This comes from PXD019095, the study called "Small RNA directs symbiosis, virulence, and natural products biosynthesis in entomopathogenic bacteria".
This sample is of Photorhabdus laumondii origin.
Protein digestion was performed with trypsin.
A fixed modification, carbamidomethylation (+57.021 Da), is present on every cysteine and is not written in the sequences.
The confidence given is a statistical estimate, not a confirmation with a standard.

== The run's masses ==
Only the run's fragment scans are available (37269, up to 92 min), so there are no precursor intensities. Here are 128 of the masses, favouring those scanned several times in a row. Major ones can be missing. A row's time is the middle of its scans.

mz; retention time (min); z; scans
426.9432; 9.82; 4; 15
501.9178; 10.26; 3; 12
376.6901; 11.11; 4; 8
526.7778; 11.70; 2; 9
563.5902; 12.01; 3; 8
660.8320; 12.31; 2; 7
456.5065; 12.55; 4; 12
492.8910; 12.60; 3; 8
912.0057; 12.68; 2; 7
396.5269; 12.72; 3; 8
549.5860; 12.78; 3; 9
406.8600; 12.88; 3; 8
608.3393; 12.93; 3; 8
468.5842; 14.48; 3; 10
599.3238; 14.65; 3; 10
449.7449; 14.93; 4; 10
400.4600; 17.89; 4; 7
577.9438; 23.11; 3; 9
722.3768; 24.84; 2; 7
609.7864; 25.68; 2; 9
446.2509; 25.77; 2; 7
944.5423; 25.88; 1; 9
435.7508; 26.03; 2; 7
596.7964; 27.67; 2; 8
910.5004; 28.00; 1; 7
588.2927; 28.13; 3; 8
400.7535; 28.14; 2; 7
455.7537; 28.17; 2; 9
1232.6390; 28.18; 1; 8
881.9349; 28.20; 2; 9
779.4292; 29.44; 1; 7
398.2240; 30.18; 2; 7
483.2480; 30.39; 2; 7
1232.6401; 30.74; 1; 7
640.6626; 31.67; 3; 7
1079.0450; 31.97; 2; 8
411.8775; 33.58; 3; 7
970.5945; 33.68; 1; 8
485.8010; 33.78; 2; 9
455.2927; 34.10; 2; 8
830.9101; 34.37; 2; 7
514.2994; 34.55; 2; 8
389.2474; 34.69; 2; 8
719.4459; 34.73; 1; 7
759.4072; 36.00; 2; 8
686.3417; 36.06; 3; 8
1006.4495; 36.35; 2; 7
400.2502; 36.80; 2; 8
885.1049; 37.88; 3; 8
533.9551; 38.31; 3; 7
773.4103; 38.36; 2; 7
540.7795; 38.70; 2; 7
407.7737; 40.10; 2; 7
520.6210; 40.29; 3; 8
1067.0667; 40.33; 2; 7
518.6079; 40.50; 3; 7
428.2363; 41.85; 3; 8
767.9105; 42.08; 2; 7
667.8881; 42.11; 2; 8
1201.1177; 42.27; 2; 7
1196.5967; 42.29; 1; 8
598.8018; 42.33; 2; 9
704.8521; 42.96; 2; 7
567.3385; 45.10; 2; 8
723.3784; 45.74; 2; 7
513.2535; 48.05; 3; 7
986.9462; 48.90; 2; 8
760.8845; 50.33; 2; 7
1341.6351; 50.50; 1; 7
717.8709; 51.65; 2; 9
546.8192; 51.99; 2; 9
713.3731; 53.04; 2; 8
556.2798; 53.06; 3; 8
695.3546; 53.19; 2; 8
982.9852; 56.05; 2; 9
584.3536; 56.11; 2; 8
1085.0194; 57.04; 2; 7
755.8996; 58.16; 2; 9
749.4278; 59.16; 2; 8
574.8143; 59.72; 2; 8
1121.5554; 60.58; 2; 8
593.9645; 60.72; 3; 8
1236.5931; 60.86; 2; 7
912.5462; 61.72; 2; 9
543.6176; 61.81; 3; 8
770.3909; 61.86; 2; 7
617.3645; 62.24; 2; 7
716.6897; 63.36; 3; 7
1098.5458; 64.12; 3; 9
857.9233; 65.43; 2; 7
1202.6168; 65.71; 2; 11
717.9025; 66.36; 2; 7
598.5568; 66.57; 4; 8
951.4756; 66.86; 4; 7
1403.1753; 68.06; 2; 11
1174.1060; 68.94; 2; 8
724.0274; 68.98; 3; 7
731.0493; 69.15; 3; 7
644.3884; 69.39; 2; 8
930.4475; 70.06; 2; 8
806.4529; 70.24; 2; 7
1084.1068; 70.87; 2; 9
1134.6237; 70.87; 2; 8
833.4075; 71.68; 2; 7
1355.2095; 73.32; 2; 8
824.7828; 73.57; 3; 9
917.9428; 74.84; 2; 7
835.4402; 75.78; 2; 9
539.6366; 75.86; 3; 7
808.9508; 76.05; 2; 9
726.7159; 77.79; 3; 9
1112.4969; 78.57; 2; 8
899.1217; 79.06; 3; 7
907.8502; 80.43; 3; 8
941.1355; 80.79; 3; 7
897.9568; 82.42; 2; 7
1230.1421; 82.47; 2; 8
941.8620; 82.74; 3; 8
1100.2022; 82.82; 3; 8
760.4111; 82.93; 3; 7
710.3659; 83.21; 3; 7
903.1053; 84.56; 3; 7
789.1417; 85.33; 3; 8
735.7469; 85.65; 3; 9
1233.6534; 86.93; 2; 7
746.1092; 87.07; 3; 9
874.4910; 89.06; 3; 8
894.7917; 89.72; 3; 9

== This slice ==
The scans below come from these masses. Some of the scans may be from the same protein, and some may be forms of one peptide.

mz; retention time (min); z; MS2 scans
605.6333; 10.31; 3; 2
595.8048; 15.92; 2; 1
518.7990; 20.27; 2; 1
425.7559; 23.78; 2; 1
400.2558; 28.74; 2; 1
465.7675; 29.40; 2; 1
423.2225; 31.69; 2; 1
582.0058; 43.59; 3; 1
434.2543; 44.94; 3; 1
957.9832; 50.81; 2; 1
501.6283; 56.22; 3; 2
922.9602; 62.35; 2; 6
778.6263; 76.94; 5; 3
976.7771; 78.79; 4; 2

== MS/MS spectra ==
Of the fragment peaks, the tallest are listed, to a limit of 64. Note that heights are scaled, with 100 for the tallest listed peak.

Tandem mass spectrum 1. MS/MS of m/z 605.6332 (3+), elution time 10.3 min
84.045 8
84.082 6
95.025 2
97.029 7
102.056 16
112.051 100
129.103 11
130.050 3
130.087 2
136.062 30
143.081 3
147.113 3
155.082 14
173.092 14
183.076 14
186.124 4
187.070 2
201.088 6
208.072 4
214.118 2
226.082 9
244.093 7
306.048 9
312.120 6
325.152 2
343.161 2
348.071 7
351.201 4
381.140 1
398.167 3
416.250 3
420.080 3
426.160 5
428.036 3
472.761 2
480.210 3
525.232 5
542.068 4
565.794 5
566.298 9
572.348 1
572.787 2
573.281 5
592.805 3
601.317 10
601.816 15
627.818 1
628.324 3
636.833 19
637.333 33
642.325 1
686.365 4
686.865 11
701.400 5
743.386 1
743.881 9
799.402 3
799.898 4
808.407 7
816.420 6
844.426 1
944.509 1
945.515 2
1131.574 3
Assignment: unknown

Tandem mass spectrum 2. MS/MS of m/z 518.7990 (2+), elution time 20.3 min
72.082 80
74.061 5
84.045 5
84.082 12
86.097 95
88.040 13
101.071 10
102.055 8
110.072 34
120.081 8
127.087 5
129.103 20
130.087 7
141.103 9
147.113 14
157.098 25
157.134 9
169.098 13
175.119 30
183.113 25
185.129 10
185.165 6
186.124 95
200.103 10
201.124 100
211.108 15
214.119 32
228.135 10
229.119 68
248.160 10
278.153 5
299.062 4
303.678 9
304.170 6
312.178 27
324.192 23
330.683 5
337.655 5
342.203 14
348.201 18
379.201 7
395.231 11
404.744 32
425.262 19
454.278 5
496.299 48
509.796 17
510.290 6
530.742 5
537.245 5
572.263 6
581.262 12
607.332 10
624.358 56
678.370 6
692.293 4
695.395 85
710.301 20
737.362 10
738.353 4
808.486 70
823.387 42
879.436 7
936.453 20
Assignment: EVLAQAIHR, probability 0.99
Ions assigned: {"175.12": "y1", "312.18": "y2", "425.26": "y3", "496.30": "y4", "624.36": "y5", "695.40": "y6", "348.20": "y6++", "808.49": "y7", "404.74": "y7++", "454.28": "y8++", "229.12": "b2", "342.20": "b3", "607.33": "y5-NH3", "304.17": "y5-NH3++", "678.37": "y6-NH3", "211.11": "b2-H2O", "324.19": "b3-H2O", "395.23": "b4-H2O", "102.06": "a1", "201.12": "a2", "509.80": "p-H2O++", "510.29": "p-NH3++", "157.13": "internal LA-CO", "185.13": "internal LA", "200.10": "internal AQ", "72.08": "Imm-V", "84.05": "Imm-E-H2O", "86.10": "Imm-L/I", "101.07": "Imm-Q", "110.07": "Imm-H"}
Probably mixed in: NVIESDMTK, charge 2, m/z 518.75; its peaks: y1 147.11, b2 214.12, y2 248.16, y3 379.20, y5 581.26, y6 710.30, y7 823.39

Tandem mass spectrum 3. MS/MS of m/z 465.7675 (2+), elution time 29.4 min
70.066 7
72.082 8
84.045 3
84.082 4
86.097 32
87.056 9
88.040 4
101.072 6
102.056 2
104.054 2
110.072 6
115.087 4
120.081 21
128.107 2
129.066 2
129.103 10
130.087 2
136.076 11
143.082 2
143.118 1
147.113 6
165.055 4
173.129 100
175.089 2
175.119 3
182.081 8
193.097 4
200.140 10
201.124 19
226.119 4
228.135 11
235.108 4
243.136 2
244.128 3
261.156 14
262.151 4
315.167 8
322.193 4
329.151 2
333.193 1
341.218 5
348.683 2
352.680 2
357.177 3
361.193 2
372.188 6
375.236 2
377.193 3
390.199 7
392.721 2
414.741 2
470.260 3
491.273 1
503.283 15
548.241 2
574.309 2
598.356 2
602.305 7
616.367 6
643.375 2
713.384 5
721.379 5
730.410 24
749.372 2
Assignment: SINILENK, probability 0.99
Ions assigned: {"147.11": "y1", "261.16": "y2", "390.20": "y3", "503.28": "y4", "616.37": "y5", "730.41": "y6", "201.12": "b2", "315.17": "b3", "129.10": "y1-H2O", "130.09": "y1-NH3", "244.13": "y2-NH3", "372.19": "y3-H2O", "598.36": "y5-H2O", "713.38": "y6-NH3", "173.13": "a2", "200.14": "internal IN-CO", "228.14": "internal IN", "243.14": "internal LE", "341.22": "internal INI", "357.18": "internal LEN", "470.26": "internal NILE", "84.05": "Imm-E-H2O", "84.08": "Imm-K-NH3", "86.10": "Imm-L/I", "87.06": "Imm-N", "102.06": "Imm-E"}

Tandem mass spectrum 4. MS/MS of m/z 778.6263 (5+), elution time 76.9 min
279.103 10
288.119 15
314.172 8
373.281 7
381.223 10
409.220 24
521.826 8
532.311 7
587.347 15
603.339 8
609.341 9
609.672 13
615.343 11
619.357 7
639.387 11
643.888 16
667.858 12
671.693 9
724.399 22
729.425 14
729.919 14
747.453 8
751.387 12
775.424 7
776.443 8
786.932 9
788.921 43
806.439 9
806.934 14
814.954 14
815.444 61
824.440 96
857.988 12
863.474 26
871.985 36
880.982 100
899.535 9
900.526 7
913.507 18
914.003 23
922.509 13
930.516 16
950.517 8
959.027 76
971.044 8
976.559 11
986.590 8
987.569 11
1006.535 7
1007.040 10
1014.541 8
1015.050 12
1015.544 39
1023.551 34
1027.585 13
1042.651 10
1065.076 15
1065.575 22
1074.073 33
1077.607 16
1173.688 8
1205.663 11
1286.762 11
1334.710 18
Assignment: no reliable match

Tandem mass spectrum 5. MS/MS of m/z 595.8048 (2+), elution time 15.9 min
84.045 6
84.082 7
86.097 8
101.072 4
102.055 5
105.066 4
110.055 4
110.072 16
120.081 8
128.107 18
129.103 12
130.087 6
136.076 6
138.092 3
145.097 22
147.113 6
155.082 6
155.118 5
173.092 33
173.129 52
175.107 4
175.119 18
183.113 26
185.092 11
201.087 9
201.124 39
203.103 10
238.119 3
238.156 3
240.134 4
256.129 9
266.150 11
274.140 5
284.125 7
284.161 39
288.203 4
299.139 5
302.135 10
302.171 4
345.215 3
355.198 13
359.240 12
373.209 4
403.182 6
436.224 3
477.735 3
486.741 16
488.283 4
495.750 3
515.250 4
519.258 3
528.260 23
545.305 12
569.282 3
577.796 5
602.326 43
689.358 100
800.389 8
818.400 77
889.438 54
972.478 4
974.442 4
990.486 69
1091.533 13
Assignment: VTTAESGGEALR, probability 0.99
Ions assigned: {"175.12": "y1", "288.20": "y2", "359.24": "y3", "488.28": "y4", "545.31": "y5", "602.33": "y6", "689.36": "y7", "818.40": "y8", "889.44": "y9", "990.49": "y10", "495.75": "y10++", "1091.53": "y11", "201.12": "b2", "302.17": "b3", "373.21": "b4", "800.39": "y8-H2O", "972.48": "y10-H2O", "486.74": "y10-H2O++", "183.11": "b2-H2O", "284.16": "b3-H2O", "355.20": "b4-H2O", "173.13": "a2", "345.22": "a4", "145.10": "internal TA-CO", "155.08": "internal TA-H2O", "173.09": "internal TA", "175.11": "internal TT-CO", "185.09": "internal TT-H2O", "201.09": "internal AE", "203.10": "internal TT", "256.13": "internal TTA-H2O", "274.14": "internal TTA", "284.13": "internal TAE-H2O", "302.14": "internal TAE", "403.18": "internal TTAE", "84.05": "Imm-E-H2O", "86.10": "Imm-L/I", "102.06": "Imm-E"}

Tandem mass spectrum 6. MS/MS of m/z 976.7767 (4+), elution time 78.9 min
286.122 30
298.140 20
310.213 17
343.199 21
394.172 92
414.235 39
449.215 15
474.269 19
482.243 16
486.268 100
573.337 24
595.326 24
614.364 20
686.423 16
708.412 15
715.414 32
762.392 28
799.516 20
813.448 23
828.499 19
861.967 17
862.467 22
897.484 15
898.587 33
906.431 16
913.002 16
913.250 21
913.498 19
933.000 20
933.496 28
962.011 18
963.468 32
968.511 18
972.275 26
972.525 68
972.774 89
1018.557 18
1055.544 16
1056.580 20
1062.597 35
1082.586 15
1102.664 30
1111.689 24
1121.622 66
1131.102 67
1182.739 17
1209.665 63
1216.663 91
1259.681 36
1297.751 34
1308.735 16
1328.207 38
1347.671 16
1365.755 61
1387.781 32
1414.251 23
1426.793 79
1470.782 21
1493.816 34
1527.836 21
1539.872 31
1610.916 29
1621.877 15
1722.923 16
Assignment: QQPGMPVIILTAHGSIPEAVAATQQGVFSFLTKPVDR, probability 0.99
Ions assigned: {"486.27": "y4", "614.36": "y5", "715.41": "y6", "828.50": "y7", "1062.60": "y9", "1209.67": "y10", "1308.74": "y11", "1365.76": "y12", "1493.82": "y13", "1621.88": "y14", "1722.92": "y15", "861.97": "y15++", "897.48": "y16++", "933.00": "y17++", "1082.59": "y20++", "1131.10": "y21++", "1259.68": "y24++", "1328.21": "y25++", "1414.25": "y27++", "1470.78": "y28++", "1018.56": "y29+++", "1121.62": "y32+++", "1216.66": "y35+++", "394.17": "b4-NH3", "813.45": "b16-H2O++", "862.47": "b17-NH3++", "962.01": "b19-H2O++", "972.28": "p-H2O++++", "972.53": "p-NH3++++", "286.12": "internal PGM", "298.14": "internal PEA", "310.21": "internal PVI", "343.20": "internal VAAT", "482.24": "internal PGMPV", "595.33": "internal PGMPVI", "933.50": "y17++ isotope", "972.77": "p-NH3++++ isotope"}

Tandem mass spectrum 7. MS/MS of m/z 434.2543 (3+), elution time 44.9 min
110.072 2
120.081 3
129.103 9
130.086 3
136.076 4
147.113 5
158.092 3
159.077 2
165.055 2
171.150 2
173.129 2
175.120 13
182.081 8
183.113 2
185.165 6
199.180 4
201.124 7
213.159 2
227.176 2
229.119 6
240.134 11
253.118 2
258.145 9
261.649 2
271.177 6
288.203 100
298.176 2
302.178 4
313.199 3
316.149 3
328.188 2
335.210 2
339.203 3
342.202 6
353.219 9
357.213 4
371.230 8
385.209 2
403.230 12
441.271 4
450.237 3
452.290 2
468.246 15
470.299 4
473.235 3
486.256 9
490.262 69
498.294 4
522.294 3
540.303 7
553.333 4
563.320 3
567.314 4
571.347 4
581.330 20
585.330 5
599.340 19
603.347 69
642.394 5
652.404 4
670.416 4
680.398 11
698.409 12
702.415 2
Assignment: EKIDLVISDLR, probability 0.99
Ions assigned: {"175.12": "y1", "288.20": "y2", "403.23": "y3", "490.26": "y4", "603.35": "y5", "302.18": "y5++", "702.42": "y6", "258.15": "b2", "371.23": "b3", "486.26": "b4", "599.34": "b5", "698.41": "b6", "158.09": "y1-NH3", "271.18": "y2-NH3", "473.24": "y4-NH3", "585.33": "y5-H2O", "240.13": "b2-H2O", "353.22": "b3-H2O", "468.25": "b4-H2O", "581.33": "b5-H2O", "680.40": "b6-H2O", "571.35": "a5", "670.42": "a6", "173.13": "internal IS-CO", "183.11": "internal IS-H2O", "185.17": "internal LV-CO", "201.12": "internal IS", "213.16": "internal LV", "229.12": "internal ID", "316.15": "internal ISD", "328.19": "internal DLV", "342.20": "internal IDL", "357.21": "internal KID", "441.27": "internal IDLV", "470.30": "internal KIDL"}

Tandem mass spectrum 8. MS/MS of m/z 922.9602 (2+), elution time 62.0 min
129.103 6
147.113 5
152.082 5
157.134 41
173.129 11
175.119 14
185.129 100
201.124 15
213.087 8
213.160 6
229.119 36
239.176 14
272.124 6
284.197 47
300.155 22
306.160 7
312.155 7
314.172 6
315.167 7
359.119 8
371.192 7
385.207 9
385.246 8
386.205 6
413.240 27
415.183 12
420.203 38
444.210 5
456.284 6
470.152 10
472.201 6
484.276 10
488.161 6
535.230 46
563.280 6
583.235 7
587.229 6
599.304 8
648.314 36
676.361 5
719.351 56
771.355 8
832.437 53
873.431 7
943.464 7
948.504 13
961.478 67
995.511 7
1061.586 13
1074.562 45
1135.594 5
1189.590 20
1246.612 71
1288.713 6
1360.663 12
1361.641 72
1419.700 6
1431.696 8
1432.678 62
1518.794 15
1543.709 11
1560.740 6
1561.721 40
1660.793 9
Assignment: unidentified

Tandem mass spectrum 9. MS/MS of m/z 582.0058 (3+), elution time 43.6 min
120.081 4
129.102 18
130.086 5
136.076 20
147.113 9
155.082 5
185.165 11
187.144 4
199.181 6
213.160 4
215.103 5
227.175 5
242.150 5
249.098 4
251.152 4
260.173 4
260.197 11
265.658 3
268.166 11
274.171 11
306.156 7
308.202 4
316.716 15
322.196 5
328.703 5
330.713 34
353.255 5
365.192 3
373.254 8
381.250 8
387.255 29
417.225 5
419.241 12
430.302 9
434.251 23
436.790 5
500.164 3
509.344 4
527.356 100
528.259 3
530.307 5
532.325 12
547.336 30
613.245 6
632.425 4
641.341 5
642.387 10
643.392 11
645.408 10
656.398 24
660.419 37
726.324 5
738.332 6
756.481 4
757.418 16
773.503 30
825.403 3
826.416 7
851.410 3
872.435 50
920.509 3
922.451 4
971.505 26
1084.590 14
Assignment: KPAHLLLVDDDPGLLK, probability 0.99
Ions assigned: {"147.11": "y1", "260.20": "y2", "187.14": "y3++", "430.30": "y4", "527.36": "y5", "642.39": "y6", "872.44": "y8", "971.51": "y9", "1084.59": "y10", "434.25": "b4", "547.34": "b5", "274.17": "b5++", "660.42": "b6", "330.71": "b6++", "773.50": "b7", "387.26": "b7++", "436.79": "b8++", "129.10": "y1-H2O", "130.09": "y1-NH3", "417.23": "b4-NH3", "530.31": "b5-NH3", "265.66": "b5-NH3++", "643.39": "b6-NH3", "322.20": "b6-NH3++", "756.48": "b7-NH3", "632.43": "a6", "155.08": "internal PG", "185.17": "internal LV-CO", "199.18": "internal LL-CO", "213.16": "internal LV", "215.10": "internal VD", "227.18": "internal LL", "251.15": "internal HL", "268.17": "internal PGL", "306.16": "internal PAH", "381.25": "internal PGLL", "419.24": "internal PAHL", "532.33": "internal PAHLL", "645.41": "internal PAHLLL"}
Probably mixed in: QHVYIANYTPELGLK, charge 3, m/z 582.65; its peaks: b3 365.19, b4 528.26, b5 641.34, y6 656.40, b7 826.42, y8 920.51

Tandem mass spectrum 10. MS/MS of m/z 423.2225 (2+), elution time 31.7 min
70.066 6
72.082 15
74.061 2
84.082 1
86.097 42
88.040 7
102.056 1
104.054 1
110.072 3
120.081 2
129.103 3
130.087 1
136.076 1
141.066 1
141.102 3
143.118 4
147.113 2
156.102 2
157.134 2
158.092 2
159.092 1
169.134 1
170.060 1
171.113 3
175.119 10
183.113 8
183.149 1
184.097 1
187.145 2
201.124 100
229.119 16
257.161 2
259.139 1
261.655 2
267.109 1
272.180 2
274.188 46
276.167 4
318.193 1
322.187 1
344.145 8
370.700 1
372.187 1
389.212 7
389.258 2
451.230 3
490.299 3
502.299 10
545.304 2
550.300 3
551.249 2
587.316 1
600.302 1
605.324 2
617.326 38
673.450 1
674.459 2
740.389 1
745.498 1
Assignment: DLDIDVR, probability 0.98
Ions assigned: {"175.12": "y1", "274.19": "y2", "389.21": "y3", "502.30": "y4", "617.33": "y5", "229.12": "b2", "344.15": "b3", "158.09": "y1-NH3", "257.16": "y2-NH3", "372.19": "y3-NH3", "600.30": "y5-NH3", "88.04": "a1", "201.12": "a2", "72.08": "Imm-V", "86.10": "Imm-L/I"}
Probably mixed in: AIHEVLDTITR, charge 3, m/z 423.24; its peaks: y2 276.17, b3 322.19, b4 451.23, y4 490.30, b5 550.30, y5 605.32

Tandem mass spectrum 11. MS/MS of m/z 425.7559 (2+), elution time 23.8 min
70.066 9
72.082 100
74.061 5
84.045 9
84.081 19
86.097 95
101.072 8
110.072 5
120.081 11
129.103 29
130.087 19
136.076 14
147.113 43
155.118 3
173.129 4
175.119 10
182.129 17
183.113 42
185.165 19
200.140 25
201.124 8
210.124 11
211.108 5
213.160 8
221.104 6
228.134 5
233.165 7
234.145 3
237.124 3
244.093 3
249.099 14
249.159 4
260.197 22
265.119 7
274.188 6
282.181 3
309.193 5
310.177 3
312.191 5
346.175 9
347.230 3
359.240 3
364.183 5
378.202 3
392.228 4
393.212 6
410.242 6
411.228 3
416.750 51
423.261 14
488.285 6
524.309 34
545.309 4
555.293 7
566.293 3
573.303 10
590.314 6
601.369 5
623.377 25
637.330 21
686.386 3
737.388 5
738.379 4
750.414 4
Assignment: QVVTYLK, probability 0.99
Ions assigned: {"147.11": "y1", "260.20": "y2", "423.26": "y3", "524.31": "y4", "623.38": "y5", "312.19": "y5++", "228.13": "b2", "129.10": "y1-H2O", "130.09": "y1-NH3", "210.12": "b2-H2O", "211.11": "b2-NH3", "309.19": "b3-H2O", "310.18": "b3-NH3", "410.24": "b4-H2O", "411.23": "b4-NH3", "573.30": "b5-H2O", "686.39": "b6-H2O", "101.07": "a1", "200.14": "a2", "416.75": "p-H2O++", "173.13": "internal VT-CO", "183.11": "internal VT-H2O", "201.12": "internal VT", "237.12": "internal TY-CO", "265.12": "internal TY", "346.18": "internal VTY-H2O", "364.18": "internal VTY", "378.20": "internal TYL", "72.08": "Imm-V", "74.06": "Imm-T", "84.05": "Imm-Q-NH3", "84.08": "Imm-K-NH3", "86.10": "Imm-L/I", "136.08": "Imm-Y"}

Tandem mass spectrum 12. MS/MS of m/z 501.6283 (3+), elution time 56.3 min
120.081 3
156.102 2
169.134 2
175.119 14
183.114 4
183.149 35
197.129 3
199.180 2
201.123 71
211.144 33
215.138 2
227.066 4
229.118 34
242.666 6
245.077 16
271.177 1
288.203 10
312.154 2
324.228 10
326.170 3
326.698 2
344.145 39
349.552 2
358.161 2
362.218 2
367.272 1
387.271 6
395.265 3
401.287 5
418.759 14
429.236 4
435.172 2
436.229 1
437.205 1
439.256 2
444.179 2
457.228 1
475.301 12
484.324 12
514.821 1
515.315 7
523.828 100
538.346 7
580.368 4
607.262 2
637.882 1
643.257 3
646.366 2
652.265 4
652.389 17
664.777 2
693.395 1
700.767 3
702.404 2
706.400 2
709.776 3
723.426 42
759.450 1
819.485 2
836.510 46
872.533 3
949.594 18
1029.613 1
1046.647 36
Assignment: VEDIPLLANHLLR, probability 0.99
Ions assigned: {"175.12": "y1", "288.20": "y2", "401.29": "y3", "538.35": "y4", "652.39": "y5", "326.70": "y5++", "723.43": "y6", "362.22": "y6++", "836.51": "y7", "418.76": "y7++", "949.59": "y8", "475.30": "y8++", "1046.65": "y9", "523.83": "y9++", "580.37": "y10++", "637.88": "y11++", "702.40": "y12++", "229.12": "b2", "344.15": "b3", "457.23": "b4", "271.18": "y2-NH3", "706.40": "y6-NH3", "819.49": "y7-NH3", "1029.61": "y9-NH3", "515.32": "y9-NH3++", "693.40": "y12-H2O++", "201.12": "a2", "429.24": "a4", "183.15": "internal IP-CO", "211.14": "internal IP", "227.07": "internal ED-H2O", "245.08": "internal ED", "324.23": "internal IPL", "326.17": "internal DIP", "358.16": "internal EDI", "395.27": "internal PLLA", "436.23": "internal LANH", "439.26": "internal DIPL", "646.37": "internal PLLANH"}

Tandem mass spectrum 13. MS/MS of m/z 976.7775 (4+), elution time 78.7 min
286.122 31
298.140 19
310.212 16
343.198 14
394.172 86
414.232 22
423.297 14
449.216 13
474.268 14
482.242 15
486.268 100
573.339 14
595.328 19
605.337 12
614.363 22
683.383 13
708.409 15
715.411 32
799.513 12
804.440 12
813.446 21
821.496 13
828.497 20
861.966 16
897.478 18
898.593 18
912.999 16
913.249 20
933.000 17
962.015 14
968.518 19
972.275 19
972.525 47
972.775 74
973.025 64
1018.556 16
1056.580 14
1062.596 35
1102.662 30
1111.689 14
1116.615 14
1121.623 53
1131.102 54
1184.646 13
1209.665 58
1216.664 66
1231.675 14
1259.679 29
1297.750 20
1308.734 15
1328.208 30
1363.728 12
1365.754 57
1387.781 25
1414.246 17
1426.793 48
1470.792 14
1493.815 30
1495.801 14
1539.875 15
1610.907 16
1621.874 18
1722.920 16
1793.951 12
The same precursor as scan 6 and at about the same time. Recurring here: scan 6's y21++, y24++, y25++, y27++, y28++, y29+++, y32+++ and y35+++.
Assignment: QQPGMPVIILTAHGSIPEAVAATQQGVFSFLTKPVDR, probability 0.99
Ions assigned: {"486.27": "y4", "614.36": "y5", "715.41": "y6", "828.50": "y7", "1062.60": "y9", "1209.67": "y10", "605.34": "y10++", "1308.73": "y11", "1365.75": "y12", "683.38": "y12++", "1493.82": "y13", "1621.87": "y14", "1722.92": "y15", "861.97": "y15++", "1793.95": "y16", "897.48": "y16++", "933.00": "y17++", "1131.10": "y21++", "1259.68": "y24++", "1328.21": "y25++", "1363.73": "y26++", "1414.25": "y27++", "1470.79": "y28++", "1018.56": "y29+++", "1121.62": "y32+++", "1216.66": "y35+++", "394.17": "b4-NH3", "813.45": "b16-H2O++", "962.02": "b19-H2O++", "972.28": "p-H2O++++", "972.53": "p-NH3++++", "286.12": "internal PGM", "298.14": "internal PEA", "310.21": "internal PVI", "343.20": "internal VAAT", "423.30": "internal PVII", "482.24": "internal PGMPV", "595.33": "internal PGMPVI", "972.78": "p-NH3++++ isotope", "973.03": "p-NH3++++ 2nd isotope"}

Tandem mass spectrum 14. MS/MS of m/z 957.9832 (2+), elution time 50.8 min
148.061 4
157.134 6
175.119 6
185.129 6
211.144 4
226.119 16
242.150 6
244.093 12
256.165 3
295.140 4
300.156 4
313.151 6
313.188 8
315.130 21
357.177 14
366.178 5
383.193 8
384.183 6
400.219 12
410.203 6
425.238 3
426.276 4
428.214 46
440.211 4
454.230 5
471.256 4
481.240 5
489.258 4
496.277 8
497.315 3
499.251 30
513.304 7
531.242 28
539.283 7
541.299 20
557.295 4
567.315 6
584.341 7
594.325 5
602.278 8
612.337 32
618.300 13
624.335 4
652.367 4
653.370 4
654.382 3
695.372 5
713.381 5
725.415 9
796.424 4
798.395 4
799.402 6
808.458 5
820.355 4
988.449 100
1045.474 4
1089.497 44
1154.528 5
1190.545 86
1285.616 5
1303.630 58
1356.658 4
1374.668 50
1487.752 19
Assignment: AIDGALALTTPASDEQWR, probability 0.99
Ions assigned: {"175.12": "y1", "489.26": "y3", "618.30": "y4", "820.36": "y6", "988.45": "y8", "1089.50": "y9", "1190.55": "y10", "1303.63": "y11", "1374.67": "y12", "1487.75": "y13", "185.13": "b2", "300.16": "b3", "357.18": "b4", "428.21": "b5", "541.30": "b6", "612.34": "b7", "725.42": "b8", "1285.62": "y11-H2O", "1356.66": "y12-H2O", "799.40": "y15-H2O++", "410.20": "b5-H2O", "594.33": "b7-H2O", "808.46": "b9-H2O", "157.13": "a2", "400.22": "a5", "513.30": "a6", "584.34": "a7", "242.15": "internal GAL", "244.09": "internal DGA", "256.17": "internal ALA", "313.19": "internal GALA"}
Probably mixed in: EATVGVIVEDTPVAPQSAE, charge 2, m/z 956.48; its peaks: y1 148.06, y5 531.24, b6 557.30, y6 602.28, y8 798.40

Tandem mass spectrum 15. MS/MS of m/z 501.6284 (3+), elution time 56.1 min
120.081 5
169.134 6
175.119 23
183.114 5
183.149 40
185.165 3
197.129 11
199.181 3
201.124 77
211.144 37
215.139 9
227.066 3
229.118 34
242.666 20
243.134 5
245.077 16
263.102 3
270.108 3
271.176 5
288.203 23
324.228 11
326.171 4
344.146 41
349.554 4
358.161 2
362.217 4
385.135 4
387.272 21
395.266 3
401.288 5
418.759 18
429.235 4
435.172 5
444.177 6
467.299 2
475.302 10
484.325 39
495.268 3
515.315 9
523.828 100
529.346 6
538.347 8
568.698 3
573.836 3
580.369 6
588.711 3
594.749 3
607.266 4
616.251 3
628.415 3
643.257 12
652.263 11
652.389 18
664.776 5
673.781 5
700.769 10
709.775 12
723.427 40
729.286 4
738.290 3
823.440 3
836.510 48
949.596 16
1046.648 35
Same precursor as scan 12 and at about the same time. Shared peaks include that scan's y6++, y7, y7++, y8, y8++, y9, y9++ and y10++.
Assignment: VEDIPLLANHLLR, probability 0.99
Ions assigned: {"175.12": "y1", "288.20": "y2", "401.29": "y3", "538.35": "y4", "652.39": "y5", "723.43": "y6", "362.22": "y6++", "836.51": "y7", "418.76": "y7++", "949.60": "y8", "475.30": "y8++", "1046.65": "y9", "523.83": "y9++", "580.37": "y10++", "229.12": "b2", "344.15": "b3", "271.18": "y2-NH3", "515.32": "y9-NH3++", "201.12": "a2", "183.15": "internal IP-CO", "211.14": "internal IP", "227.07": "internal ED-H2O", "245.08": "internal ED", "324.23": "internal IPL", "326.17": "internal DIP", "358.16": "internal EDI", "395.27": "internal PLLA"}

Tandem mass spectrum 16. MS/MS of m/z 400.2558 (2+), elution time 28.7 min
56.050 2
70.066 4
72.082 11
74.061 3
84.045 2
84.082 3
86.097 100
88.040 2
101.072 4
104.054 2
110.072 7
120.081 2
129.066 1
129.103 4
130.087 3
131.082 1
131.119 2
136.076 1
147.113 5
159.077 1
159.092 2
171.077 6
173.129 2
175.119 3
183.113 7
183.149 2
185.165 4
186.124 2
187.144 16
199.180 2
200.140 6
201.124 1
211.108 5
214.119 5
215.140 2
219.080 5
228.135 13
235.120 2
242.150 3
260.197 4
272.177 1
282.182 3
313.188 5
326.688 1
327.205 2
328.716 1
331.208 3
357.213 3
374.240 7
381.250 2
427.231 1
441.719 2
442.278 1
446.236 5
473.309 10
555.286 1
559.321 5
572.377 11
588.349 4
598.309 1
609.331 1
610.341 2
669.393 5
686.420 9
Assignment: LNVVNLK, probability 0.99
Ions assigned: {"147.11": "y1", "260.20": "y2", "374.24": "y3", "473.31": "y4", "572.38": "y5", "686.42": "y6", "228.14": "b2", "327.21": "b3", "129.10": "y1-H2O", "130.09": "y1-NH3", "357.21": "y3-NH3", "669.39": "y6-NH3", "211.11": "b2-NH3", "200.14": "a2", "186.12": "internal NV-CO", "214.12": "internal NV", "313.19": "internal NVV", "427.23": "internal NVVN", "72.08": "Imm-V", "84.08": "Imm-K-NH3", "86.10": "Imm-L/I"}

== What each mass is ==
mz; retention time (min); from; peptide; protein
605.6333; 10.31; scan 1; unknown; -
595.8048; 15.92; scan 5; VTTAESGGEALR; glrR
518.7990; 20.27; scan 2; EVLAQAIHR; glrR
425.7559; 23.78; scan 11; QVVTYLK; Uncharacterized protein (A0A6L9JR52)
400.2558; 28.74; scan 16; LNVVNLK; glrR
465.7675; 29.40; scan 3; SINILENK; Uncharacterized protein (A0A6L9JR52)
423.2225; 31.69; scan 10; DLDIDVR; glrR
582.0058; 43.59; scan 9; KPAHLLLVDDDPGLLK; glrR
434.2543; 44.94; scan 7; EKIDLVISDLR; glrR
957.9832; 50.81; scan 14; AIDGALALTTPASDEQWR; glrR
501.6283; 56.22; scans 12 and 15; VEDIPLLANHLLR; glrR
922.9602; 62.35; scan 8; unknown; -
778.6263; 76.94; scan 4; unknown; -
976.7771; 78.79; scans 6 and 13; QQPGMPVIILTAHGSIPEAVAATQQGVFSFLTKPVDR; glrR

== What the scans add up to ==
- Scans 2, 5, 6, 7, 9, 10, 12, 13, 14, 15 and 16: 9 peptides of Two-component system response regulator GlrR (glrR, A0A6L9JU75). These scans cover residues 5-20, 33-44, 49-59, 75-111, 117-134, 172-180, 266-272, 298-304 and 312-324 of its 445 residues.
- Scans 3 and 11: 2 peptides of Uncharacterized protein (GPY51_24460, A0A6L9JR52). These scans cover residues 19-25 and 40-47 of its 95 residues.